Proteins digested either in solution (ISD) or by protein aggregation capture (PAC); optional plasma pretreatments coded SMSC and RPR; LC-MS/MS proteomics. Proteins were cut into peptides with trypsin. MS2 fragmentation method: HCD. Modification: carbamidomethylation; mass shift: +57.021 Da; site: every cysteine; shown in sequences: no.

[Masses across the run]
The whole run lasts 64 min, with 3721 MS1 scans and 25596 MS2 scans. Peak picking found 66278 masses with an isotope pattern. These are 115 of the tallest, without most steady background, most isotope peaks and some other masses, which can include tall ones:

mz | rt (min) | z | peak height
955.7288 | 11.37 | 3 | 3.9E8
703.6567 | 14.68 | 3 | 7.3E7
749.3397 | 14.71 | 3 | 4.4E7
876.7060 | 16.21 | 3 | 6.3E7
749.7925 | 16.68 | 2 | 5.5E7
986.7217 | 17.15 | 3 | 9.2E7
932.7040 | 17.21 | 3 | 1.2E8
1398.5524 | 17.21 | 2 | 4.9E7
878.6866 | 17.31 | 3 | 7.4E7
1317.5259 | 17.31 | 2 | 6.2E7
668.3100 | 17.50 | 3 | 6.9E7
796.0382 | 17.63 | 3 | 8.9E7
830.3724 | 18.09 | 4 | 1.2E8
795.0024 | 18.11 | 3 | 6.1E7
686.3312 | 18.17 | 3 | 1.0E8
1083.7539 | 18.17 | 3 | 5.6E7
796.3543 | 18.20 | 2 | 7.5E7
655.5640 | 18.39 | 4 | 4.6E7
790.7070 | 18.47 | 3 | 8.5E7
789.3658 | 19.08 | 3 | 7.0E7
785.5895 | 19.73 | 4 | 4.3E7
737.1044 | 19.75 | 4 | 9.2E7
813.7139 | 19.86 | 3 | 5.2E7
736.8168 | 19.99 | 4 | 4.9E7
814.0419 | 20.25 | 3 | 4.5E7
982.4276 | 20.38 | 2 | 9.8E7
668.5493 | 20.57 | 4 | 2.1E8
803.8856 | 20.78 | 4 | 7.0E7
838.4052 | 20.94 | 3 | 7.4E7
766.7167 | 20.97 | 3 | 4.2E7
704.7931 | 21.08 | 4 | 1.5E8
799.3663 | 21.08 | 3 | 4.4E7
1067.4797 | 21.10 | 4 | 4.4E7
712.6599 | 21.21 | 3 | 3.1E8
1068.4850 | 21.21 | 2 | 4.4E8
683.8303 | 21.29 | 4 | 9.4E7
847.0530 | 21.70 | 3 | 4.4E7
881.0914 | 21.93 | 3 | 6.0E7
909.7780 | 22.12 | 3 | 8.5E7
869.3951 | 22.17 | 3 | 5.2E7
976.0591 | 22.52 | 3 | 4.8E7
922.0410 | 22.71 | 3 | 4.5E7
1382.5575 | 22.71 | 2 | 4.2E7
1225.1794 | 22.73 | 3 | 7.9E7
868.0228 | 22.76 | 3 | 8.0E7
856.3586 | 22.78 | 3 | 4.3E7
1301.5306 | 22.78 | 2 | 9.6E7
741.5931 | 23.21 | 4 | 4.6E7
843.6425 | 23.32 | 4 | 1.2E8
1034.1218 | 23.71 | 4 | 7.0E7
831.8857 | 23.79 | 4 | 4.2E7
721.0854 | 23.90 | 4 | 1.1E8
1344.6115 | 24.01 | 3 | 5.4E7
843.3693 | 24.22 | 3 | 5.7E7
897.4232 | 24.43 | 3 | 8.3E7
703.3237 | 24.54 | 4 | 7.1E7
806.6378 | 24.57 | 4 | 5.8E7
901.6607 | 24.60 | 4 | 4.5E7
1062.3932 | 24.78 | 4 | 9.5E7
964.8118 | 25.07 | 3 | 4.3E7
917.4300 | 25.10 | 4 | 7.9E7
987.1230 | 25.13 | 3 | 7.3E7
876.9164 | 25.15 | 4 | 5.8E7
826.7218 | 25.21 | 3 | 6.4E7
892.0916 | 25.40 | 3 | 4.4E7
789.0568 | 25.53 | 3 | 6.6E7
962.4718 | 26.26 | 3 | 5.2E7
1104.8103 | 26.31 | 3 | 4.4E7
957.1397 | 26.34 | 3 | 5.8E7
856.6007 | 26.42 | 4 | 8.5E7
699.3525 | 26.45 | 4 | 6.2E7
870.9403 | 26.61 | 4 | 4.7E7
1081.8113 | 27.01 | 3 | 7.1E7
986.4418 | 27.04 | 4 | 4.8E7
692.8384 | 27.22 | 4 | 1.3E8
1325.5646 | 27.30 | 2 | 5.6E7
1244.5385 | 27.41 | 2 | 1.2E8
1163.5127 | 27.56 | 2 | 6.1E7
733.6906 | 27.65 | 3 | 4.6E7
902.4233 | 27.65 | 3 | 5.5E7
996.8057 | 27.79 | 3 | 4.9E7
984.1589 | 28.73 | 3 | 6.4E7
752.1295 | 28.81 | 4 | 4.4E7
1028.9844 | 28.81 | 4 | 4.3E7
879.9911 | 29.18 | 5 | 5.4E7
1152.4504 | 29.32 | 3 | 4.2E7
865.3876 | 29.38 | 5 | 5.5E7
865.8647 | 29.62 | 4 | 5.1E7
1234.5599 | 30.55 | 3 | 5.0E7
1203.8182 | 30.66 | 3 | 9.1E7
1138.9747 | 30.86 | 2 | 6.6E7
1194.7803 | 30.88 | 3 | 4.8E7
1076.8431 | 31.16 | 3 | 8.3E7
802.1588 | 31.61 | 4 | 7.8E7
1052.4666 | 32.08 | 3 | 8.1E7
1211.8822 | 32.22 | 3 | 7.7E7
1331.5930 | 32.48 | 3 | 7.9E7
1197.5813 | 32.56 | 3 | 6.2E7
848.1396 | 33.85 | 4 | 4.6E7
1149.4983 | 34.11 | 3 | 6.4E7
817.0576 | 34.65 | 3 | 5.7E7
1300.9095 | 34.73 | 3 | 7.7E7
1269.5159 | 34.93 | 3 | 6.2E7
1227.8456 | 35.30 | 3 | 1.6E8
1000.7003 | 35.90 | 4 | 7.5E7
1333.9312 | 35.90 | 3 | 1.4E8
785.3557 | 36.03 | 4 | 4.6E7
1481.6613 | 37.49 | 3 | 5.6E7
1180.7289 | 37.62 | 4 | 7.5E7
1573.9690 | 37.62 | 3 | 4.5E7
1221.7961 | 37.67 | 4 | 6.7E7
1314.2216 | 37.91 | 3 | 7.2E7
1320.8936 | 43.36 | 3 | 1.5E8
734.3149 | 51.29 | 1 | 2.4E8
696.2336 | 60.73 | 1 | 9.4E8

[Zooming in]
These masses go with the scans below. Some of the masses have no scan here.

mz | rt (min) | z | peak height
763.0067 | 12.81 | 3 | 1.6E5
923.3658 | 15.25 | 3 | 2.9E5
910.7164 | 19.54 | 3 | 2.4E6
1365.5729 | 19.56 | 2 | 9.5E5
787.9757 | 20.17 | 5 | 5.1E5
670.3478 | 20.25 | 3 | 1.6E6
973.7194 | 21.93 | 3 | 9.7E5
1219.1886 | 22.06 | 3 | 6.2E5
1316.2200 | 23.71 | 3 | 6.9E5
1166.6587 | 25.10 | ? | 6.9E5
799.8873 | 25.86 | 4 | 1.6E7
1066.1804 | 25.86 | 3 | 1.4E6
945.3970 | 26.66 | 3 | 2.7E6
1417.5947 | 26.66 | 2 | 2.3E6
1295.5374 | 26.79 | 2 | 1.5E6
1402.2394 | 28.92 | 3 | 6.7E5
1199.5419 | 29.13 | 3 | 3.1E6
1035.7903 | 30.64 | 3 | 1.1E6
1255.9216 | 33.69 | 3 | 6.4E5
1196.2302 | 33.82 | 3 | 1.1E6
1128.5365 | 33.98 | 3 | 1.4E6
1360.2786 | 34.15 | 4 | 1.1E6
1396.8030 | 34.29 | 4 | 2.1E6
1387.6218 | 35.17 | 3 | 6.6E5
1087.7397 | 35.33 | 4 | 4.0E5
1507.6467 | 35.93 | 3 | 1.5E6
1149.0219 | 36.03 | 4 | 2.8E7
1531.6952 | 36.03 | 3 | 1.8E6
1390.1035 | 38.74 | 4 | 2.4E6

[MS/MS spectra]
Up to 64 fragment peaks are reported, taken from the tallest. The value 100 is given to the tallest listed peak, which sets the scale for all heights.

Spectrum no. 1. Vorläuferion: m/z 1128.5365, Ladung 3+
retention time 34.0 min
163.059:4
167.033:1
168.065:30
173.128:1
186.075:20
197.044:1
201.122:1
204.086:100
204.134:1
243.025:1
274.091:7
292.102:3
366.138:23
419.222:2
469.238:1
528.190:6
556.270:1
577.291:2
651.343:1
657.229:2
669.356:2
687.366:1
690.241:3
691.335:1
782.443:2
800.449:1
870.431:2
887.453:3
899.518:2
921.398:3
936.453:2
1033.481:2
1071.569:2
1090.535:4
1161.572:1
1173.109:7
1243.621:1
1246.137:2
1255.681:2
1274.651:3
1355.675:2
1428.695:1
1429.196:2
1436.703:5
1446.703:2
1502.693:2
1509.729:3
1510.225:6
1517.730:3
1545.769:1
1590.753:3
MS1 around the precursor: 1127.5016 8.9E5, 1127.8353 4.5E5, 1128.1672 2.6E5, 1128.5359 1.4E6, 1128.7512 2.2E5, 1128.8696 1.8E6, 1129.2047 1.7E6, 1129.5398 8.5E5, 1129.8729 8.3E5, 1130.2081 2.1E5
Peptide call: SLTQGSLIVGDLAPVNGTSQGK, glycosylated (about 1241 Da of glycan, composition uncertain)
Probability correct: 0.90
Peaks accounted for: 168.065 ox HexNAc-2H2O; 173.128 a2; 186.075 ox HexNAc-H2O; 201.122 b2; 204.086 ox HexNAc; 204.134 y2; 366.138 ox HexHexNAc; 419.222 y4; 469.238 b5-H2O; 528.190 ox Hex2HexNAc; 556.270 b6-H2O; 577.291 y6; 669.356 b7-H2O; 687.366 b7; 691.335 y7; 782.443 b8-H2O; 800.449 b8; 870.431 y9-NH3; 887.453 y9; 899.518 b9; 1071.569 b11; 1173.109 Y1++; 1243.621 y13; 1246.137 Y1+Fuc++; 1255.681 b13; 1274.651 Y2++; 1355.675 Y3++; 1436.703 Y4++; 1517.730 Y5++

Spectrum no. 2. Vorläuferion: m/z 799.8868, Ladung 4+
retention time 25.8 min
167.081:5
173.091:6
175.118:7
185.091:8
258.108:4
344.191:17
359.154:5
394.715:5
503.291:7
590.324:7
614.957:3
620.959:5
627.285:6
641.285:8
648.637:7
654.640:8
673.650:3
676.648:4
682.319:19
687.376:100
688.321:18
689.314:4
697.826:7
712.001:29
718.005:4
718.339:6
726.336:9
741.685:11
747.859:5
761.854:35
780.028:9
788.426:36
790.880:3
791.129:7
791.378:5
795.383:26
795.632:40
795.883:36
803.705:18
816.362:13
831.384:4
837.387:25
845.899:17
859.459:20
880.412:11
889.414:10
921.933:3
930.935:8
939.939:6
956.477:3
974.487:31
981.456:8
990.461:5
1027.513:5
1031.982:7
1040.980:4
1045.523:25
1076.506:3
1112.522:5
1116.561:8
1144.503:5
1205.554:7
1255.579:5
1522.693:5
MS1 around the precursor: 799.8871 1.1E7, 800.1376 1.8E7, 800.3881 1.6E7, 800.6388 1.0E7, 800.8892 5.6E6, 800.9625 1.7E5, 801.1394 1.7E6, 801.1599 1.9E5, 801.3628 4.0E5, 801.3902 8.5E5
Peptide call: SDSRPAMAPGSSHLGAPASTTTAADATPSGSLAR
Probability correct: 0.99
Peaks accounted for: 167.081 internal-PS-H2O; 173.091 internal-TA; 175.118 y1; 185.091 internal-PS; 258.108 internal-AAD; 344.191 y7++; 359.154 internal-TAAD; 394.715 y8++; 503.291 y5; 590.324 y6; 641.285 b13++; 687.376 y7; 689.314 b14-NH3++; 697.826 b14++; 718.005 b23+++; 718.339 b23+++ 13C; 726.336 b15++; 741.685 b24+++; 761.854 b16++; 780.028 b25+++; 788.426 y8; 795.383 prec-H2O++++; 795.632 prec-NH3++++; 795.883 prec-NH3++++ 13C; 803.705 b26+++; 816.362 b8; 837.387 b27+++; 845.899 b18++; 859.459 y9; 880.412 b19-H2O++; 889.414 b19++; 930.935 b20-H2O++; 939.939 b20++; 956.477 y10-H2O; 974.487 y10; 981.456 b21-H2O++; 990.461 b21++; 1027.513 y11-H2O; 1031.982 b22-H2O++; 1040.980 b22++; 1045.523 y11; 1076.506 b23++; 1116.561 y12; 1144.503 b12; 1255.579 b27++; 1522.693 b16

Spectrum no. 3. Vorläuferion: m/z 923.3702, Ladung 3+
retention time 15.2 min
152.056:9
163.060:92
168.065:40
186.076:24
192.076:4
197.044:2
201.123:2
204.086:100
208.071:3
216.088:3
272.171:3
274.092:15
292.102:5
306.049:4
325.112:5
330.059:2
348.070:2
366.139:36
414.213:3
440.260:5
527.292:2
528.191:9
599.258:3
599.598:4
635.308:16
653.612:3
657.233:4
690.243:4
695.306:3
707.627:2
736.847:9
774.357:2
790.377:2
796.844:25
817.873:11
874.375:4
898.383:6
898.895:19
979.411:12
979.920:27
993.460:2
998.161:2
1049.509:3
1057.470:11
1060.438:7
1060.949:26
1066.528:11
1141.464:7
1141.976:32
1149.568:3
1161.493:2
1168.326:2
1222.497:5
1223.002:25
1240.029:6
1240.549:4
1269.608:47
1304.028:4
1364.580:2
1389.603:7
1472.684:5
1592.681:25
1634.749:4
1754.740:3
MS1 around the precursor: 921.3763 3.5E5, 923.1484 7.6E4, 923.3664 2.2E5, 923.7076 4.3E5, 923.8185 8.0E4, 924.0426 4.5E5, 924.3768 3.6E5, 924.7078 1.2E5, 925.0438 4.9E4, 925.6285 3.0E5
Peptide call: VESGENCSSPAPR, glycosylated (about 1378 Da of glycan, composition uncertain)
Probability correct: 0.90
Peaks accounted for: 168.065 ox HexNAc-2H2O; 186.076 ox HexNAc-H2O; 201.123 a2; 204.086 ox HexNAc; 272.171 y2; 366.139 ox HexHexNAc; 440.260 y4; 527.292 y5; 528.191 ox Hex2HexNAc; 599.258 Y2+++; 599.598 Y2+++ 13C; 695.306 Y0++; 774.357 y7; 796.844 Y1++; 898.383 Y2++; 979.411 Y3++; 979.920 Y3++ 13C; 1060.438 Y4++; 1141.464 Y5++; 1161.493 y11; 1389.603 Y0; 1592.681 Y1

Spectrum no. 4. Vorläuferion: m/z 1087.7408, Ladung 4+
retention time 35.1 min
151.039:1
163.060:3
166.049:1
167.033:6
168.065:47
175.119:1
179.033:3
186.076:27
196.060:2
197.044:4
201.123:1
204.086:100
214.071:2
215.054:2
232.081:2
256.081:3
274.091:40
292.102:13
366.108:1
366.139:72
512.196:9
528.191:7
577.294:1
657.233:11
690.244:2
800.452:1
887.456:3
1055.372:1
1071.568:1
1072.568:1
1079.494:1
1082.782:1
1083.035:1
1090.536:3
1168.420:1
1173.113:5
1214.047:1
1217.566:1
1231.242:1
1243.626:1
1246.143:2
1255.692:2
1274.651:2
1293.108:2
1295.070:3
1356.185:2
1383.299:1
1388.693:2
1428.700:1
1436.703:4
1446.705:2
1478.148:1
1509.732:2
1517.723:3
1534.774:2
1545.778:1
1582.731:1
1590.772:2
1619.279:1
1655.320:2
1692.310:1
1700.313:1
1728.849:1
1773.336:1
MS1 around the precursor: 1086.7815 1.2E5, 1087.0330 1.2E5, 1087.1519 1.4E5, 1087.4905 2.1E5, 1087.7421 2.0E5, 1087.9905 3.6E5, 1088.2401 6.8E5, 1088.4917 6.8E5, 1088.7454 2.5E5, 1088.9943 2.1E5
Peptide call: SLTQGSLIVGDLAPVNGTSQGK carrying about 2206 Da of N-glycan of unsettled composition
Probability correct: 0.90
Peaks accounted for: 168.065 ox HexNAc-2H2O; 186.076 ox HexNAc-H2O; 201.123 b2; 204.086 ox HexNAc; 274.091 ox NeuAc-H2O; 292.102 ox NeuAc; 366.139 ox HexHexNAc; 512.196 ox HexHexNAcFuc; 528.191 ox Hex2HexNAc; 577.294 y6; 657.233 ox HexHexNAcNeuAc; 800.452 b8; 887.456 y9; 1071.568 b11; 1072.568 b11 13C; 1173.113 Y1++; 1243.626 y13; 1246.143 Y1+Fuc++; 1255.692 b13; 1274.651 Y2++; 1436.703 Y4++; 1517.723 Y5++

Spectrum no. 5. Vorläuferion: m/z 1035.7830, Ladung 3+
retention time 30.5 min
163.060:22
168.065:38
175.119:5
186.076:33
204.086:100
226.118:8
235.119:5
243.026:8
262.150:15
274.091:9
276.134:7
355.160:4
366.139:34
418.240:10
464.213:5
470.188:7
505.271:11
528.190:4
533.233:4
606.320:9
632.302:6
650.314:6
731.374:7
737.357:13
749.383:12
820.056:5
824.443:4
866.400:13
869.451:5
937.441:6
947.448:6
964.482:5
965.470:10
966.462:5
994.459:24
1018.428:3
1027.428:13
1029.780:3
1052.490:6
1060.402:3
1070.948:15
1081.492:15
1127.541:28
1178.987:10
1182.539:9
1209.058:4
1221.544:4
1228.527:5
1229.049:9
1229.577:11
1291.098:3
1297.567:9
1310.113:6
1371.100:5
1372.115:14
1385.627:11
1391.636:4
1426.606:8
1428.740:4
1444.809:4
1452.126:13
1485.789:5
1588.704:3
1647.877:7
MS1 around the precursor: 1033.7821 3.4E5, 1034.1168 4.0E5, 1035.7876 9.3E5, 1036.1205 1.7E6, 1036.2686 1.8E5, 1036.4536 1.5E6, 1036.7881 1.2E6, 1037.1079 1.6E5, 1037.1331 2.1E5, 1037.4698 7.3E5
Peptide call: STFQSVVSESPQEDSAEDTSGAEMTSGVSR
Probability correct: 0.99
Peaks accounted for: 175.119 y1; 262.150 y2; 355.160 internal-PQE; 418.240 y4; 464.213 b4; 470.188 internal-PQED; 505.271 y5; 533.233 b5-H2O; 606.320 y6; 632.302 b6-H2O; 650.314 b6; 731.374 b7-H2O; 737.357 y7; 749.383 b7; 866.400 y8; 937.441 y9; 947.448 b9-H2O; 994.459 y10; 1018.428 y20-H2O++; 1027.428 y20++; 1029.780 prec-H2O+++; 1052.490 b10; 1070.948 y21++; 1081.492 y11; 1178.987 y23++; 1182.539 y12; 1228.527 y24++; 1297.567 y13; 1426.606 y14

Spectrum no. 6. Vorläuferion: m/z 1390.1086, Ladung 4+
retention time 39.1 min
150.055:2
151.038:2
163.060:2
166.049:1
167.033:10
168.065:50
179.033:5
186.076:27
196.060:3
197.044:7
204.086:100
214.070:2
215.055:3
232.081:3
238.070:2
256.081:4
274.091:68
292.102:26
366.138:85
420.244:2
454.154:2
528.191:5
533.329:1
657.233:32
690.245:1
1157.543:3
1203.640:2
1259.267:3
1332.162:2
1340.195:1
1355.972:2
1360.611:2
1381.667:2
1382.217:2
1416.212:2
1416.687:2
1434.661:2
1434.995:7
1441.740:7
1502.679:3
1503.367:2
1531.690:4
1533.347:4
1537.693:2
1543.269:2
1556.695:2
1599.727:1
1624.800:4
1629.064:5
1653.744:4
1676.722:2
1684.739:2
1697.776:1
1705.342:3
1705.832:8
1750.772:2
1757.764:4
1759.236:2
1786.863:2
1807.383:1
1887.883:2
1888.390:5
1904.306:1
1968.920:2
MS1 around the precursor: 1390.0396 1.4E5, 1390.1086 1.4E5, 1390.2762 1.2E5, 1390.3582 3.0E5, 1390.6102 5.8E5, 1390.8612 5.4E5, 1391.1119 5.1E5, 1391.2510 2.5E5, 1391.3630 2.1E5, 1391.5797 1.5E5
Peptide call: no confident match

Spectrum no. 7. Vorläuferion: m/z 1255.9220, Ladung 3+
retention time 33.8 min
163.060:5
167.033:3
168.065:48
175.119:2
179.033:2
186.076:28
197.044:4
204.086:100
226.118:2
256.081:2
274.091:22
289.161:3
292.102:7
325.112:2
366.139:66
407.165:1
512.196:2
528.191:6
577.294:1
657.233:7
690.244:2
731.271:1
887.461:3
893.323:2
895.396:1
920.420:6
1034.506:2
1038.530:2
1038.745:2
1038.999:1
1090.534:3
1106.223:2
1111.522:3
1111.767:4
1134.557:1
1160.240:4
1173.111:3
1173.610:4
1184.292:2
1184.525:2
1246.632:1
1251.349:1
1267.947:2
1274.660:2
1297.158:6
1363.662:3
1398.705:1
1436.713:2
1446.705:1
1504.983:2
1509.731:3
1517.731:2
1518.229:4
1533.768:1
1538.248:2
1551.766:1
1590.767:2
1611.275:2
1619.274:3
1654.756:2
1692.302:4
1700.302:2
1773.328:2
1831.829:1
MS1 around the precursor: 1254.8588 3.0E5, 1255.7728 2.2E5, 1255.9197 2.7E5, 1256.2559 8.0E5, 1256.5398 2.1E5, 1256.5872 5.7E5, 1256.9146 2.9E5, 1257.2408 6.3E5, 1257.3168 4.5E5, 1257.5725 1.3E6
Peptide call: no confident match

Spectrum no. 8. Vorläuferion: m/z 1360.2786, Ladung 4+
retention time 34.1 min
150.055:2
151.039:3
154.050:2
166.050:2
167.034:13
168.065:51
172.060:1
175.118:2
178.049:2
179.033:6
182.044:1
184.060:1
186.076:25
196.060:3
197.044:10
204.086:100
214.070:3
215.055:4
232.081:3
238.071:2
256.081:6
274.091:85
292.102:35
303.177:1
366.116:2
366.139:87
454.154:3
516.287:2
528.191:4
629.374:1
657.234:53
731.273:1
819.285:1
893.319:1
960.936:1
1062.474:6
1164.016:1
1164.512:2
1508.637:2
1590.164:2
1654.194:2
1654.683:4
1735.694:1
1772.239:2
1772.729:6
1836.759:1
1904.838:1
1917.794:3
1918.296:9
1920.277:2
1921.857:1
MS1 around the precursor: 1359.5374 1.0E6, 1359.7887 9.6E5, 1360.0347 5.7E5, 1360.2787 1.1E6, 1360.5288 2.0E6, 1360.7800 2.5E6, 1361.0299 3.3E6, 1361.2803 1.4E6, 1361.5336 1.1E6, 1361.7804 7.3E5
Peptide call: QNQCFYNSSYLNVQR with an N-glycan of composition HexNAc6Hex7NeuAc4 (+3517.228 Da); the site is not settled
Probability correct: 0.90
Peaks accounted for: 168.065 ox HexNAc-2H2O; 175.118 y1; 186.076 ox HexNAc-H2O; 204.086 ox HexNAc; 274.091 ox NeuAc-H2O; 292.102 ox NeuAc; 303.177 y2; 366.139 ox HexHexNAc; 516.287 y4; 528.191 ox Hex2HexNAc; 629.374 y5; 657.234 ox HexHexNAcNeuAc; 960.936 Y0++; 1062.474 Y1++; 1164.016 Y2++; 1164.512 Y2++ 13C

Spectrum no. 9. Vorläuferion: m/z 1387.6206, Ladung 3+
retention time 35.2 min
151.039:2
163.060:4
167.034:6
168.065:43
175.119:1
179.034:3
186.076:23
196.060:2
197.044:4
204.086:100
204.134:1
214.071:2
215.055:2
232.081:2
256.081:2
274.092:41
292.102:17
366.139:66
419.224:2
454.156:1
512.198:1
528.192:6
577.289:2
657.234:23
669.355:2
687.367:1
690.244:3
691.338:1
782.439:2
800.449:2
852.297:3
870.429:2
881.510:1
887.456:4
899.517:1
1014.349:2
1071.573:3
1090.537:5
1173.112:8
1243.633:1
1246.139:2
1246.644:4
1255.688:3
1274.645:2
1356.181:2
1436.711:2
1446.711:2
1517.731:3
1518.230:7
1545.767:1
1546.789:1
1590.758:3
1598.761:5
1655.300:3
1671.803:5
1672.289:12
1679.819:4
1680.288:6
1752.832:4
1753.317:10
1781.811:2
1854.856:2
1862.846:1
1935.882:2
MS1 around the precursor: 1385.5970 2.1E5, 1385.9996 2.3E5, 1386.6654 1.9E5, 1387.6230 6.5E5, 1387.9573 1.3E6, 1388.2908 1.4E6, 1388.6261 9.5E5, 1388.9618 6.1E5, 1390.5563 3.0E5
Peptide call: SLTQGSLIVGDLAPVN[Glycan:HexNAc3Hex6Fuc1NeuAc1]GTSQGK
Probability correct: 0.90
Peaks accounted for: 168.065 ox HexNAc-2H2O; 186.076 ox HexNAc-H2O; 204.086 ox HexNAc; 204.134 y2; 274.092 ox NeuAc-H2O; 292.102 ox NeuAc; 366.139 ox HexHexNAc; 419.224 y4; 512.198 ox HexHexNAcFuc; 528.192 ox Hex2HexNAc; 577.289 y6; 657.234 ox HexHexNAcNeuAc; 669.355 b7-H2O; 687.367 b7; 691.338 y7; 782.439 b8-H2O; 800.449 b8; 870.429 y9-NH3; 881.510 b9-H2O; 887.456 y9; 899.517 b9; 1071.573 b11; 1173.112 Y1++; 1243.633 y13; 1246.139 Y1+Fuc++; 1246.644 Y1+Fuc++ 13C; 1255.688 b13; 1274.645 Y2++; 1436.711 Y4++; 1517.731 Y5++; 1518.230 Y5++ 13C

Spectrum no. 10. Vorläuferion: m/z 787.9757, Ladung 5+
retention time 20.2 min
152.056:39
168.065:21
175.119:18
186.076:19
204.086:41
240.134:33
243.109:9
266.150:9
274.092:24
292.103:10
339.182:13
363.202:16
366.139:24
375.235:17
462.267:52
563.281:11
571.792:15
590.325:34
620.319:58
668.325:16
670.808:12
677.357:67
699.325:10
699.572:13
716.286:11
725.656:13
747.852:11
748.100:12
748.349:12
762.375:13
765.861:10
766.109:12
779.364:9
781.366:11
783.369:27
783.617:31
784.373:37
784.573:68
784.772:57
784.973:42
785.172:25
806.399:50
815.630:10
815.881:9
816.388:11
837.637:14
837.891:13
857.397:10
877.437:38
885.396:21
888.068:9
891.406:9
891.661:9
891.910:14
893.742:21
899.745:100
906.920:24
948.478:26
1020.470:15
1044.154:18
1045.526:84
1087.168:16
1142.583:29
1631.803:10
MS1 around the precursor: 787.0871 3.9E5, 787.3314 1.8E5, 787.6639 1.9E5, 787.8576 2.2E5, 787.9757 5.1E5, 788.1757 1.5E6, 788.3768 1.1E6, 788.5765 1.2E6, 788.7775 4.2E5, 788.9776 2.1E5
Peptide call: EKPKEVAENQQNQSSDPEEEKGSQPPPAAESQSSLR
Probability correct: 0.90
Peaks accounted for: 175.119 y1; 240.134 b2-H2O; 243.109 internal-NQ; 266.150 internal-PPA; 339.182 y6++; 363.202 internal-PPPA; 375.235 y3; 462.267 y4; 563.281 y11-NH3++; 571.792 y11++; 590.325 y5; 620.319 y12++; 677.357 y6; 762.375 b13++; 784.373 prec-H2O^5; 784.573 prec-NH3^5; 784.772 prec-NH3^5 13C; 784.973 prec-NH3^5 13C2; 785.172 prec-NH3^5 13C3; 806.399 y7; 877.437 y8; 899.745 b24+++; 906.920 b16++; 948.478 y9; 1020.470 b28+++; 1044.154 b29+++; 1045.526 y10; 1087.168 b30+++; 1142.583 y11

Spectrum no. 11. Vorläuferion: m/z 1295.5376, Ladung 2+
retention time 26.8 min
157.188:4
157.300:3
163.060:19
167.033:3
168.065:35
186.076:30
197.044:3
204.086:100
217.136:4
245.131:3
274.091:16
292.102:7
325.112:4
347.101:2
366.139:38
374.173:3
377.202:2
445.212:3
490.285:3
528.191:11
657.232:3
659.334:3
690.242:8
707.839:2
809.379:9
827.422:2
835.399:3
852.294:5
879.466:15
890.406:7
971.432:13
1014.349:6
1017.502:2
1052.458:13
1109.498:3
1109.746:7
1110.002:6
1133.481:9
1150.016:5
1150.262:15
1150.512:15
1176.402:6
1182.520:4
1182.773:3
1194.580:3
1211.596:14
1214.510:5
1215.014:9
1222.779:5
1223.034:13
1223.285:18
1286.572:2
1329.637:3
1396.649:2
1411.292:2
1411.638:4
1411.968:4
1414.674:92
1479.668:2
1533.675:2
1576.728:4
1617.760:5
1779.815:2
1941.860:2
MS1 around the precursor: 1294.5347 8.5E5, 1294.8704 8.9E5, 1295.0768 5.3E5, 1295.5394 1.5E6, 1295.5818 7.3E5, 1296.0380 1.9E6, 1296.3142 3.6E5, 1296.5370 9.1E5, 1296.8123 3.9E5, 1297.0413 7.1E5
Peptide call: MLEAYNLTEK with an N-glycan of about 1378 Da, composition not settled
Probability correct: 0.90
Peaks accounted for: 168.065 ox HexNAc-2H2O; 186.076 ox HexNAc-H2O; 204.086 ox HexNAc; 217.136 a2; 245.131 b2; 366.139 ox HexHexNAc; 374.173 b3; 377.202 y3; 445.212 b4; 490.285 y4; 528.191 ox Hex2HexNAc; 707.839 Y1++; 809.379 Y2++; 835.399 b7; 890.406 Y3++; 971.432 Y4++; 1052.458 Y5++; 1211.596 Y0; 1414.674 Y1; 1617.760 Y2; 1779.815 Y3; 1941.860 Y4

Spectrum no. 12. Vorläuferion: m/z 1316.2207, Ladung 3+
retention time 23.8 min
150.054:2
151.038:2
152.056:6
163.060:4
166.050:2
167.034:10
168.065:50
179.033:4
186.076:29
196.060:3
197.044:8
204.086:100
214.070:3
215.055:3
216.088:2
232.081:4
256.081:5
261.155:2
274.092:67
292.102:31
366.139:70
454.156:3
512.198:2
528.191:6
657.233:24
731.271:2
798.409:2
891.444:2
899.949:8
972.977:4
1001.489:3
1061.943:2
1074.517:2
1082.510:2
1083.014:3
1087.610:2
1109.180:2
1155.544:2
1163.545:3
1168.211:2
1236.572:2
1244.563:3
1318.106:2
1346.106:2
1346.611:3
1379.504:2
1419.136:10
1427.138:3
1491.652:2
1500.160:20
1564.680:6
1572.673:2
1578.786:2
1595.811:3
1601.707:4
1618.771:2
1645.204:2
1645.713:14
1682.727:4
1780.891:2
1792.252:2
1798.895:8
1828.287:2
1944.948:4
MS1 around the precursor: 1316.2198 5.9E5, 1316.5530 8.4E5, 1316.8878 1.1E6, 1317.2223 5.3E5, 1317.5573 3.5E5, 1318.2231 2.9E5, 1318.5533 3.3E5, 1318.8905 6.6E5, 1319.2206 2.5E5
Peptide call: no peptide assigned

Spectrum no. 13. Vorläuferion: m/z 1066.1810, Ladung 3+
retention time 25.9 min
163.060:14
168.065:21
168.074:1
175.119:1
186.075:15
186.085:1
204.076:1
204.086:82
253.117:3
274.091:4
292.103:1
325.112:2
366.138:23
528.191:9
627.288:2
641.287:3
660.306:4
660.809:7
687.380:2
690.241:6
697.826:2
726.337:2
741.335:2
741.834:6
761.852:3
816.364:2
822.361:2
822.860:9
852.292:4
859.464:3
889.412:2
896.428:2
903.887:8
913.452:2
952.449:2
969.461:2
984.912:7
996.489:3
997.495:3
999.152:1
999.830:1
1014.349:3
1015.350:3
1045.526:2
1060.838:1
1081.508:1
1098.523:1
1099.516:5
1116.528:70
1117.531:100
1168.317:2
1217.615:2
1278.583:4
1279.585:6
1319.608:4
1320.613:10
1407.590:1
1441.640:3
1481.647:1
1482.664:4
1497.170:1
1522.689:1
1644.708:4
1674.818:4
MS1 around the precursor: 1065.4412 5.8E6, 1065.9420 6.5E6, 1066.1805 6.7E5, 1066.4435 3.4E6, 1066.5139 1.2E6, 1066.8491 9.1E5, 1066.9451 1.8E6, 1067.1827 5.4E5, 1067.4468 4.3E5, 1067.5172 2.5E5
The same neutral mass as scan 2, at another charge and at about the same time. Recurring here: that scan's b15++, b16, b16++, b19++, y1, y7, y9 and y11.
Peptide call: SDSRPAMAPGSSHLGAPASTTTAADATPSGSLAR
Probability correct: 0.90
Peaks accounted for: 175.119 y1; 641.287 b13++; 687.380 y7; 697.826 b14++; 726.337 b15++; 761.852 b16++; 816.364 b8; 859.464 y9; 889.412 b19++; 952.449 b10-H2O; 1045.526 y11; 1217.615 y13; 1522.689 b16; 1674.818 y18

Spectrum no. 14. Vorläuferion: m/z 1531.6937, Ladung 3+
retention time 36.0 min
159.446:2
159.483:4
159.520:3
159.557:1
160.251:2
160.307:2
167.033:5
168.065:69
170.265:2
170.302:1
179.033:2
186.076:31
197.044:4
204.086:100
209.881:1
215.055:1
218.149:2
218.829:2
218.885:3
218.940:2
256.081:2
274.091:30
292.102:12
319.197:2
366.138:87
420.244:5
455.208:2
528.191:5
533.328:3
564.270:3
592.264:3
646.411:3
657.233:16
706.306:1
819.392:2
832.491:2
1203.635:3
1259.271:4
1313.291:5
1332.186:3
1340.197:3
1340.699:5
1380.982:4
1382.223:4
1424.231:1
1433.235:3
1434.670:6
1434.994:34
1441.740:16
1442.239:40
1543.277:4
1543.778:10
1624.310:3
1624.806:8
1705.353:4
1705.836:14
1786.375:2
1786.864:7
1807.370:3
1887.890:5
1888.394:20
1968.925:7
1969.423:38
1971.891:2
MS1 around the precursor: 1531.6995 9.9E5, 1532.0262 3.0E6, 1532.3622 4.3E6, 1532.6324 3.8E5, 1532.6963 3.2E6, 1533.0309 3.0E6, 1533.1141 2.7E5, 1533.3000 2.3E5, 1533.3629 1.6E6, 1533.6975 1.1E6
Peptide call: MVSHHN[Glycan:HexNAc4Hex5NeuAc1]LTTGATLINEQWLLTTAK
Probability correct: 0.90
Peaks accounted for: 168.065 ox HexNAc-2H2O; 186.076 ox HexNAc-H2O; 204.086 ox HexNAc; 218.149 y2; 274.091 ox NeuAc-H2O; 292.102 ox NeuAc; 319.197 y3; 366.138 ox HexHexNAc; 420.244 y4; 455.208 b4; 528.191 ox Hex2HexNAc; 533.328 y5; 564.270 a5; 592.264 b5; 646.411 y6; 657.233 ox HexHexNAcNeuAc; 706.306 b6; 819.392 b7; 832.491 y7; 1203.635 y10; 1340.197 Y0++; 1340.699 Y0++ 13C; 1441.740 Y1++; 1442.239 Y1++ 13C; 1543.277 Y2++; 1543.778 Y2++ 13C; 1624.310 Y3++; 1624.806 Y3++ 13C

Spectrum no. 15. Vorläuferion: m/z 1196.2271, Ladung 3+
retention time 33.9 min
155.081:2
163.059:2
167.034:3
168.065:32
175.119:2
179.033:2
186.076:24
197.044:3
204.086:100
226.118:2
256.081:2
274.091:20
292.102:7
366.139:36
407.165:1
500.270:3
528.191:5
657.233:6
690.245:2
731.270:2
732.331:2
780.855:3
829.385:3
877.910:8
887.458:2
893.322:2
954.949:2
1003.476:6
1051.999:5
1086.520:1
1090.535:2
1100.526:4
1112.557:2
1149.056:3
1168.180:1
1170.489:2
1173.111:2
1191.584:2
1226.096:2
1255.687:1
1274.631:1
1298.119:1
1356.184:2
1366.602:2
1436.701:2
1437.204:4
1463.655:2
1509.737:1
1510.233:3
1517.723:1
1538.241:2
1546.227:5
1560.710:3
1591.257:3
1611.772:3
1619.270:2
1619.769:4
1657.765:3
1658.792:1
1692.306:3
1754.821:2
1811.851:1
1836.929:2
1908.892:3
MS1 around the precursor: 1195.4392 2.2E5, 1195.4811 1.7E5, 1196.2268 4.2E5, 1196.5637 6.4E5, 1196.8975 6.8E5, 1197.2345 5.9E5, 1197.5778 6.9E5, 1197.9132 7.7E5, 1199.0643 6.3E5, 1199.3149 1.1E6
Peptide call: no reliable match

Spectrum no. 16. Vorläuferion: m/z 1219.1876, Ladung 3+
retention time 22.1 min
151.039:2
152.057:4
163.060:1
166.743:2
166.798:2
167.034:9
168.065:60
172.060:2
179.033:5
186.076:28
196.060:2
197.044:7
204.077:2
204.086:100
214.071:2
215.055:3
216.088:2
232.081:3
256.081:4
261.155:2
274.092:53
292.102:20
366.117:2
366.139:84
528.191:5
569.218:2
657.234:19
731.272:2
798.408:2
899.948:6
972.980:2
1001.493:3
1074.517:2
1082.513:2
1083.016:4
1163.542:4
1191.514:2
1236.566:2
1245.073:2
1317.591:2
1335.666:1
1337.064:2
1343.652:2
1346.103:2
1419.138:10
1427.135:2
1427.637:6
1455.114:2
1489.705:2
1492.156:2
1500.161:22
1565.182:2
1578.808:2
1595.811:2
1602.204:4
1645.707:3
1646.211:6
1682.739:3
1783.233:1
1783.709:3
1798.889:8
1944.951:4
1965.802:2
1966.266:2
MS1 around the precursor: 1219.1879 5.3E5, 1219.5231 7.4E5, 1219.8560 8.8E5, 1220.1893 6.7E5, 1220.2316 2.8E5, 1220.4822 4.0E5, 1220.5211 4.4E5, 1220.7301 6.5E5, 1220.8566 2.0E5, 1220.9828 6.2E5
Peptide call: not identified

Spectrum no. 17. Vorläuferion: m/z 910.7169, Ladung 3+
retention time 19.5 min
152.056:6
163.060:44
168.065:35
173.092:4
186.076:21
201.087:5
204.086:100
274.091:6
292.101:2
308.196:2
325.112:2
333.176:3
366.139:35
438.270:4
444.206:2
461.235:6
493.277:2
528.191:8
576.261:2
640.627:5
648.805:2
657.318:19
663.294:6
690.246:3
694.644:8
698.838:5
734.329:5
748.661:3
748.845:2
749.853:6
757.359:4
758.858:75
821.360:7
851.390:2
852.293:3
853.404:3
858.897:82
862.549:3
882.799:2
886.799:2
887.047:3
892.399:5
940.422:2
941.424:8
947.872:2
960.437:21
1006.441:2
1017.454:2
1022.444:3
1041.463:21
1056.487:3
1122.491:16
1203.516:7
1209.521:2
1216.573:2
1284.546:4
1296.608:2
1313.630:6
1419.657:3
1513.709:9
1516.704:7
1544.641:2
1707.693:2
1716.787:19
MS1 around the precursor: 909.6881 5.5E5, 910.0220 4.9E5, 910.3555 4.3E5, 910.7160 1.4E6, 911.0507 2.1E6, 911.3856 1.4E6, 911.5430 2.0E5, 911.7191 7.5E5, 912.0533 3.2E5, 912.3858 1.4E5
Peptide call: AEPPLNASASDQGEK carrying about 1216 Da of N-glycan of unsettled composition
Probability correct: 0.90
Peaks accounted for: 168.065 ox HexNAc-2H2O; 173.092 a2; 186.076 ox HexNAc-H2O; 201.087 b2; 204.086 ox HexNAc; 308.196 internal-PPL; 333.176 y3; 366.139 ox HexHexNAc; 444.206 y4-NH3; 461.235 y4; 493.277 internal-PPLNA; 528.191 ox Hex2HexNAc; 576.261 y5; 640.627 Y2+++; 648.805 y13-NH3++; 657.318 y13++; 663.294 y6; 694.644 Y3+++; 734.329 y7; 748.661 Y4+++; 757.359 Y0++; 821.360 y8; 858.897 Y1++; 892.399 y9; 960.437 Y2++; 1006.441 y10; 1041.463 Y3++; 1122.491 Y4++; 1203.516 Y5++; 1216.573 y12; 1296.608 y13-NH3; 1313.630 y13; 1513.709 Y0; 1716.787 Y1

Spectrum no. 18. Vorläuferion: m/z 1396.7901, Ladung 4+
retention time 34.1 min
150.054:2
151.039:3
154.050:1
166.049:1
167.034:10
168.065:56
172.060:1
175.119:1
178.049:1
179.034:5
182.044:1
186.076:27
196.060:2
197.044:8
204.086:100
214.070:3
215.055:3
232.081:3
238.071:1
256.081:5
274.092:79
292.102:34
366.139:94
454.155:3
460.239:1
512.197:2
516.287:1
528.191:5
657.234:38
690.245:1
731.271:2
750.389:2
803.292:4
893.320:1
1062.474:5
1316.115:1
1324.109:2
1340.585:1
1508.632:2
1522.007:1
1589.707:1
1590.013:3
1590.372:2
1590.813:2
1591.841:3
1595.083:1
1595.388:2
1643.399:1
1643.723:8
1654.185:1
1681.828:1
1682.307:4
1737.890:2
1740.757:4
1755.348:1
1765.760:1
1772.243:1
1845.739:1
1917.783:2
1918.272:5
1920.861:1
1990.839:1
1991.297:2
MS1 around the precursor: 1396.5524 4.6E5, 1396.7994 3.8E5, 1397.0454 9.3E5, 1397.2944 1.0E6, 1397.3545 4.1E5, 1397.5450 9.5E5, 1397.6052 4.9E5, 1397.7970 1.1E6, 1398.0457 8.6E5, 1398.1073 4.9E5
Peptide call: no peptide assigned

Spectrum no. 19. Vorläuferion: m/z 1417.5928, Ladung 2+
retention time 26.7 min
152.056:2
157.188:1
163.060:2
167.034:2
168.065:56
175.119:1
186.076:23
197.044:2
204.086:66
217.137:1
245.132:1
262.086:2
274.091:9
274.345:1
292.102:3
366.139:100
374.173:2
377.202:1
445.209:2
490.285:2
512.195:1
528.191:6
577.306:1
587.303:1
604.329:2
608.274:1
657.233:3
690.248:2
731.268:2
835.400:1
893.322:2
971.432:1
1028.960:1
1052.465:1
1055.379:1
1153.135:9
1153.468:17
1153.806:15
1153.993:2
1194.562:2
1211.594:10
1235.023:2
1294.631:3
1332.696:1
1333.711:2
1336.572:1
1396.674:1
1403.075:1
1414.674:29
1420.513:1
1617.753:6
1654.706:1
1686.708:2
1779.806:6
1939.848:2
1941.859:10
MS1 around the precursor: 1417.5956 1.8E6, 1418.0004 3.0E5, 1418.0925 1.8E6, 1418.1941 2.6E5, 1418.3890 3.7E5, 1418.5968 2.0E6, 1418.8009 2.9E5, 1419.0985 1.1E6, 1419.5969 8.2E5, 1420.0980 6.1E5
Peptide call: MLEAYNLTEK plus an N-glycan near 1623 Da; its composition is open
Probability correct: 0.90
Peaks accounted for: 168.065 ox HexNAc-2H2O; 186.076 ox HexNAc-H2O; 204.086 ox HexNAc; 217.137 a2; 245.132 b2; 366.139 ox HexHexNAc; 374.173 b3; 377.202 y3; 445.209 b4; 490.285 y4; 528.191 ox Hex2HexNAc; 587.303 y5-NH3; 604.329 y5; 608.274 b5; 835.400 b7; 971.432 Y4++; 1052.465 Y5++; 1211.594 Y0; 1414.674 Y1; 1617.753 Y2; 1779.806 Y3; 1941.859 Y4

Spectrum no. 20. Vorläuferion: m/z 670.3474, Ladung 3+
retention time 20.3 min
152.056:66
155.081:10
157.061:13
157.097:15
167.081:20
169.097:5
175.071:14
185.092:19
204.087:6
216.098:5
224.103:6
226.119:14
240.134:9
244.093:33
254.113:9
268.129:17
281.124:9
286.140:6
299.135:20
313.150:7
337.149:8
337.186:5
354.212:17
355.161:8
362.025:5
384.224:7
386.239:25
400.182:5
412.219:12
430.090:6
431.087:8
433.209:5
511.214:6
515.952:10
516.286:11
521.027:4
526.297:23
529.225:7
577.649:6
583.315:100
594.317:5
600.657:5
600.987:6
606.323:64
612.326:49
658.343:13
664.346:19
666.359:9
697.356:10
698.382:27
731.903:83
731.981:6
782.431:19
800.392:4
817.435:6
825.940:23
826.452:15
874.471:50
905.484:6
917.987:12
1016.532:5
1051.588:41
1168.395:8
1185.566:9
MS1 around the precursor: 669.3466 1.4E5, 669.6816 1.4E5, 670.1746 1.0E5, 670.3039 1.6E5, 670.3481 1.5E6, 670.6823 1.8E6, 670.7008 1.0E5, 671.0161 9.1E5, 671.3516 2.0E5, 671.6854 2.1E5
Peptide call: SSSPSTPSNIPQKPSQPAAK
Probability correct: 0.90
Peaks accounted for: 157.061 b2-H2O; 157.097 internal-SP-CO; 167.081 internal-SP-H2O; 169.097 internal-PA; 175.071 b2; 185.092 internal-SP; 216.098 internal-SQ; 226.119 internal-PQ; 240.134 internal-PAA; 244.093 b3-H2O; 268.129 internal-PST-H2O; 281.124 internal-PSN-H2O; 286.140 internal-PST; 299.135 internal-PSN; 313.150 internal-PSQ; 354.212 internal-PQK; 386.239 y4; 400.182 internal-TPSN; 412.219 internal-PSNI; 526.297 y10++; 529.225 b6-H2O; 583.315 y6-H2O; 612.326 y18+++; 664.346 prec-H2O+++; 666.359 internal-PQKPSQ; 698.382 y7; 731.903 y14++; 782.431 y15++; 817.435 y16-NH3++; 825.940 y16++; 874.471 y17++; 917.987 y18++; 1051.588 y10

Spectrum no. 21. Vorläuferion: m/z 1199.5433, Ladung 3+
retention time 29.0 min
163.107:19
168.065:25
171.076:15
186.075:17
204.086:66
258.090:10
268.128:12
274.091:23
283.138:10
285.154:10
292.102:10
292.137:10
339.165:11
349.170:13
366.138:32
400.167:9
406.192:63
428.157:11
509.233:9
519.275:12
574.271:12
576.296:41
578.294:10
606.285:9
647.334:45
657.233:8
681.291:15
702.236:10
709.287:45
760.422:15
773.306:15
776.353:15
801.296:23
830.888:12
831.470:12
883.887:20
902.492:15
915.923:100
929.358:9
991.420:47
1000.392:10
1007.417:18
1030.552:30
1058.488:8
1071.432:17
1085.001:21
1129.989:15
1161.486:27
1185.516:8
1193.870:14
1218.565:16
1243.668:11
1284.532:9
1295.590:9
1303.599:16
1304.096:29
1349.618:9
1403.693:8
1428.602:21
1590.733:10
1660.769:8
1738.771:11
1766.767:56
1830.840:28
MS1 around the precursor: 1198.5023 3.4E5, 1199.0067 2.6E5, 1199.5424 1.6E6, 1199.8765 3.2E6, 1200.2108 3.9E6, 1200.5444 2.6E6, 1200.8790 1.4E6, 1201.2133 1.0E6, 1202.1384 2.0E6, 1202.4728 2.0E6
Peptide call: no peptide assigned

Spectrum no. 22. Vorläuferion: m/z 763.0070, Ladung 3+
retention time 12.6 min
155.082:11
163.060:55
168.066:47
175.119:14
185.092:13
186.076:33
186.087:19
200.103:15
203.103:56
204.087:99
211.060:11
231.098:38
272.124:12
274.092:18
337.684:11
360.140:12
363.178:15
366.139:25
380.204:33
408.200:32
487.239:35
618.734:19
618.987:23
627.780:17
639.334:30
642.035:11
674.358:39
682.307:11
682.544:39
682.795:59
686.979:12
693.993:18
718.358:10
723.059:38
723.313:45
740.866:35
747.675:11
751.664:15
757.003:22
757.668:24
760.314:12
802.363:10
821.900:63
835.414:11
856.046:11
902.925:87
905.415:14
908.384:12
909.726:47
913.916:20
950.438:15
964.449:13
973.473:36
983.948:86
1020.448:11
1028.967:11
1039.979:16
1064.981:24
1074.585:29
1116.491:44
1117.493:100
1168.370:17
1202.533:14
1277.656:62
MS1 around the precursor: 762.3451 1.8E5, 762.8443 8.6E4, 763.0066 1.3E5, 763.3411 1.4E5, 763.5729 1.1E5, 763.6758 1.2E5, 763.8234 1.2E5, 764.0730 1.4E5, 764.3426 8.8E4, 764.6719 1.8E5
Peptide call: TEETSKETSESQDSEKENTK
Probability correct: 0.90
Peaks accounted for: 203.103 a2; 231.098 b2; 360.140 b3; 682.307 y12-H2O++; 682.795 y12-NH3++; 757.003 prec-H2O+++; 835.414 y7; 905.415 y16-NH3++; 913.916 y16++; 950.438 y8; 964.449 y17++; 1020.448 b18++; 1028.967 y18++

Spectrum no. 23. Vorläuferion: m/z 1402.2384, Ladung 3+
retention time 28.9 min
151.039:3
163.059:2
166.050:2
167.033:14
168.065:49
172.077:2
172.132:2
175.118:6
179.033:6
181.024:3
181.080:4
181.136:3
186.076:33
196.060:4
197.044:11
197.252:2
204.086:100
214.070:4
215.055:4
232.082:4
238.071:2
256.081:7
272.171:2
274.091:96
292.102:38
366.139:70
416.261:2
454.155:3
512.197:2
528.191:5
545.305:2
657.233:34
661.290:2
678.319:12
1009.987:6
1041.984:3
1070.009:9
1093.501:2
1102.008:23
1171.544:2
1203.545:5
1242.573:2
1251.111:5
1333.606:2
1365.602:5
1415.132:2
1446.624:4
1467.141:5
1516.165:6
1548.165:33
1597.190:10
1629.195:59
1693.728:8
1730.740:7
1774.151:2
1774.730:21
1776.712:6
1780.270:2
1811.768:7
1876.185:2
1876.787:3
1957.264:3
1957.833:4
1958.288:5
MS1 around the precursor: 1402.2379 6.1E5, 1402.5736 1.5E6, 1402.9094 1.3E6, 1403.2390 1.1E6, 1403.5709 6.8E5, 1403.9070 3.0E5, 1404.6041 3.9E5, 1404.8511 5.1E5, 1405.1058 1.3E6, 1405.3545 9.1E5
Peptide call: RGTFTDCALANM[Oxidation]TEQIR carrying about 2205 Da of N-glycan of unsettled composition
Probability correct: 0.90
Peaks accounted for: 168.065 ox HexNAc-2H2O; 175.118 y1; 186.076 ox HexNAc-H2O; 204.086 ox HexNAc; 274.091 ox NeuAc-H2O; 292.102 ox NeuAc; 366.139 ox HexHexNAc; 416.261 y3; 528.191 ox Hex2HexNAc; 545.305 y4; 657.233 ox HexHexNAcNeuAc; 661.290 b6-NH3; 678.319 b6; 1093.501 b10; 1102.008 Y1++; 1203.545 Y2++; 1365.602 Y4++; 1446.624 Y5++

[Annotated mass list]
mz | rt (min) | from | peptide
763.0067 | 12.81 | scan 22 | TEETSKETSESQDSEKENTK
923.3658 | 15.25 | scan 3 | VESGENCSSPAPR plus an N-glycan near 1378 Da; its composition is open
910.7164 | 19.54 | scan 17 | AEPPLNASASDQGEK with an N-glycan of about 1216 Da, composition not settled
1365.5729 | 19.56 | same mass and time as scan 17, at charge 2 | AEPPLNASASDQGEK carrying about 1216 Da of N-glycan of unsettled composition
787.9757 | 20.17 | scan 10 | EKPKEVAENQQNQSSDPEEEKGSQPPPAAESQSSLR
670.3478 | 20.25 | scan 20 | SSSPSTPSNIPQKPSQPAAK
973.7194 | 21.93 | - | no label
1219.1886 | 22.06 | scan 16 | no label
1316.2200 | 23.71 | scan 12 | no label
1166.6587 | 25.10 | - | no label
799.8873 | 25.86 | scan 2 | SDSRPAMAPGSSHLGAPASTTTAADATPSGSLAR
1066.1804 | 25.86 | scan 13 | SDSRPAMAPGSSHLGAPASTTTAADATPSGSLAR
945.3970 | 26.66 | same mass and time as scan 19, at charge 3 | MLEAYNLTEK with an N-glycan of about 1623 Da, composition not settled
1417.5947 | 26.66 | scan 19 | MLEAYNLTEK carrying about 1623 Da of N-glycan of unsettled composition
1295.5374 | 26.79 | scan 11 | MLEAYNLTEK, glycosylated (about 1378 Da of glycan, composition uncertain)
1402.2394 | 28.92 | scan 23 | RGTFTDCALANM[Oxidation]TEQIR, glycosylated (about 2205 Da of glycan, composition uncertain)
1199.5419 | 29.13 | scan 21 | no label
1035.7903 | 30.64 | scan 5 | STFQSVVSESPQEDSAEDTSGAEMTSGVSR
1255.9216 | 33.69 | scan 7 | no label
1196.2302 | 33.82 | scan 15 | no label
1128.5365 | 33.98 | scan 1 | SLTQGSLIVGDLAPVNGTSQGK with an N-glycan of about 1241 Da, composition not settled
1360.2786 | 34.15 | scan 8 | QNQCFYNSSYLNVQR with an N-glycan of composition HexNAc6Hex7NeuAc4 (+3517.228 Da); the site is not settled
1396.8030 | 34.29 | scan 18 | no label
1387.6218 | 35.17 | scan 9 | SLTQGSLIVGDLAPVN[Glycan:HexNAc3Hex6Fuc1NeuAc1]GTSQGK
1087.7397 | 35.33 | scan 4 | SLTQGSLIVGDLAPVNGTSQGK plus an N-glycan near 2206 Da; its composition is open
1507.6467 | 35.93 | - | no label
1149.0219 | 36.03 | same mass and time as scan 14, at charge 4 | MVSHHN[Glycan:HexNAc4Hex5NeuAc1]LTTGATLINEQWLLTTAK
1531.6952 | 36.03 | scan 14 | MVSHHN[Glycan:HexNAc4Hex5NeuAc1]LTTGATLINEQWLLTTAK
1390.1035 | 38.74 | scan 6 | no label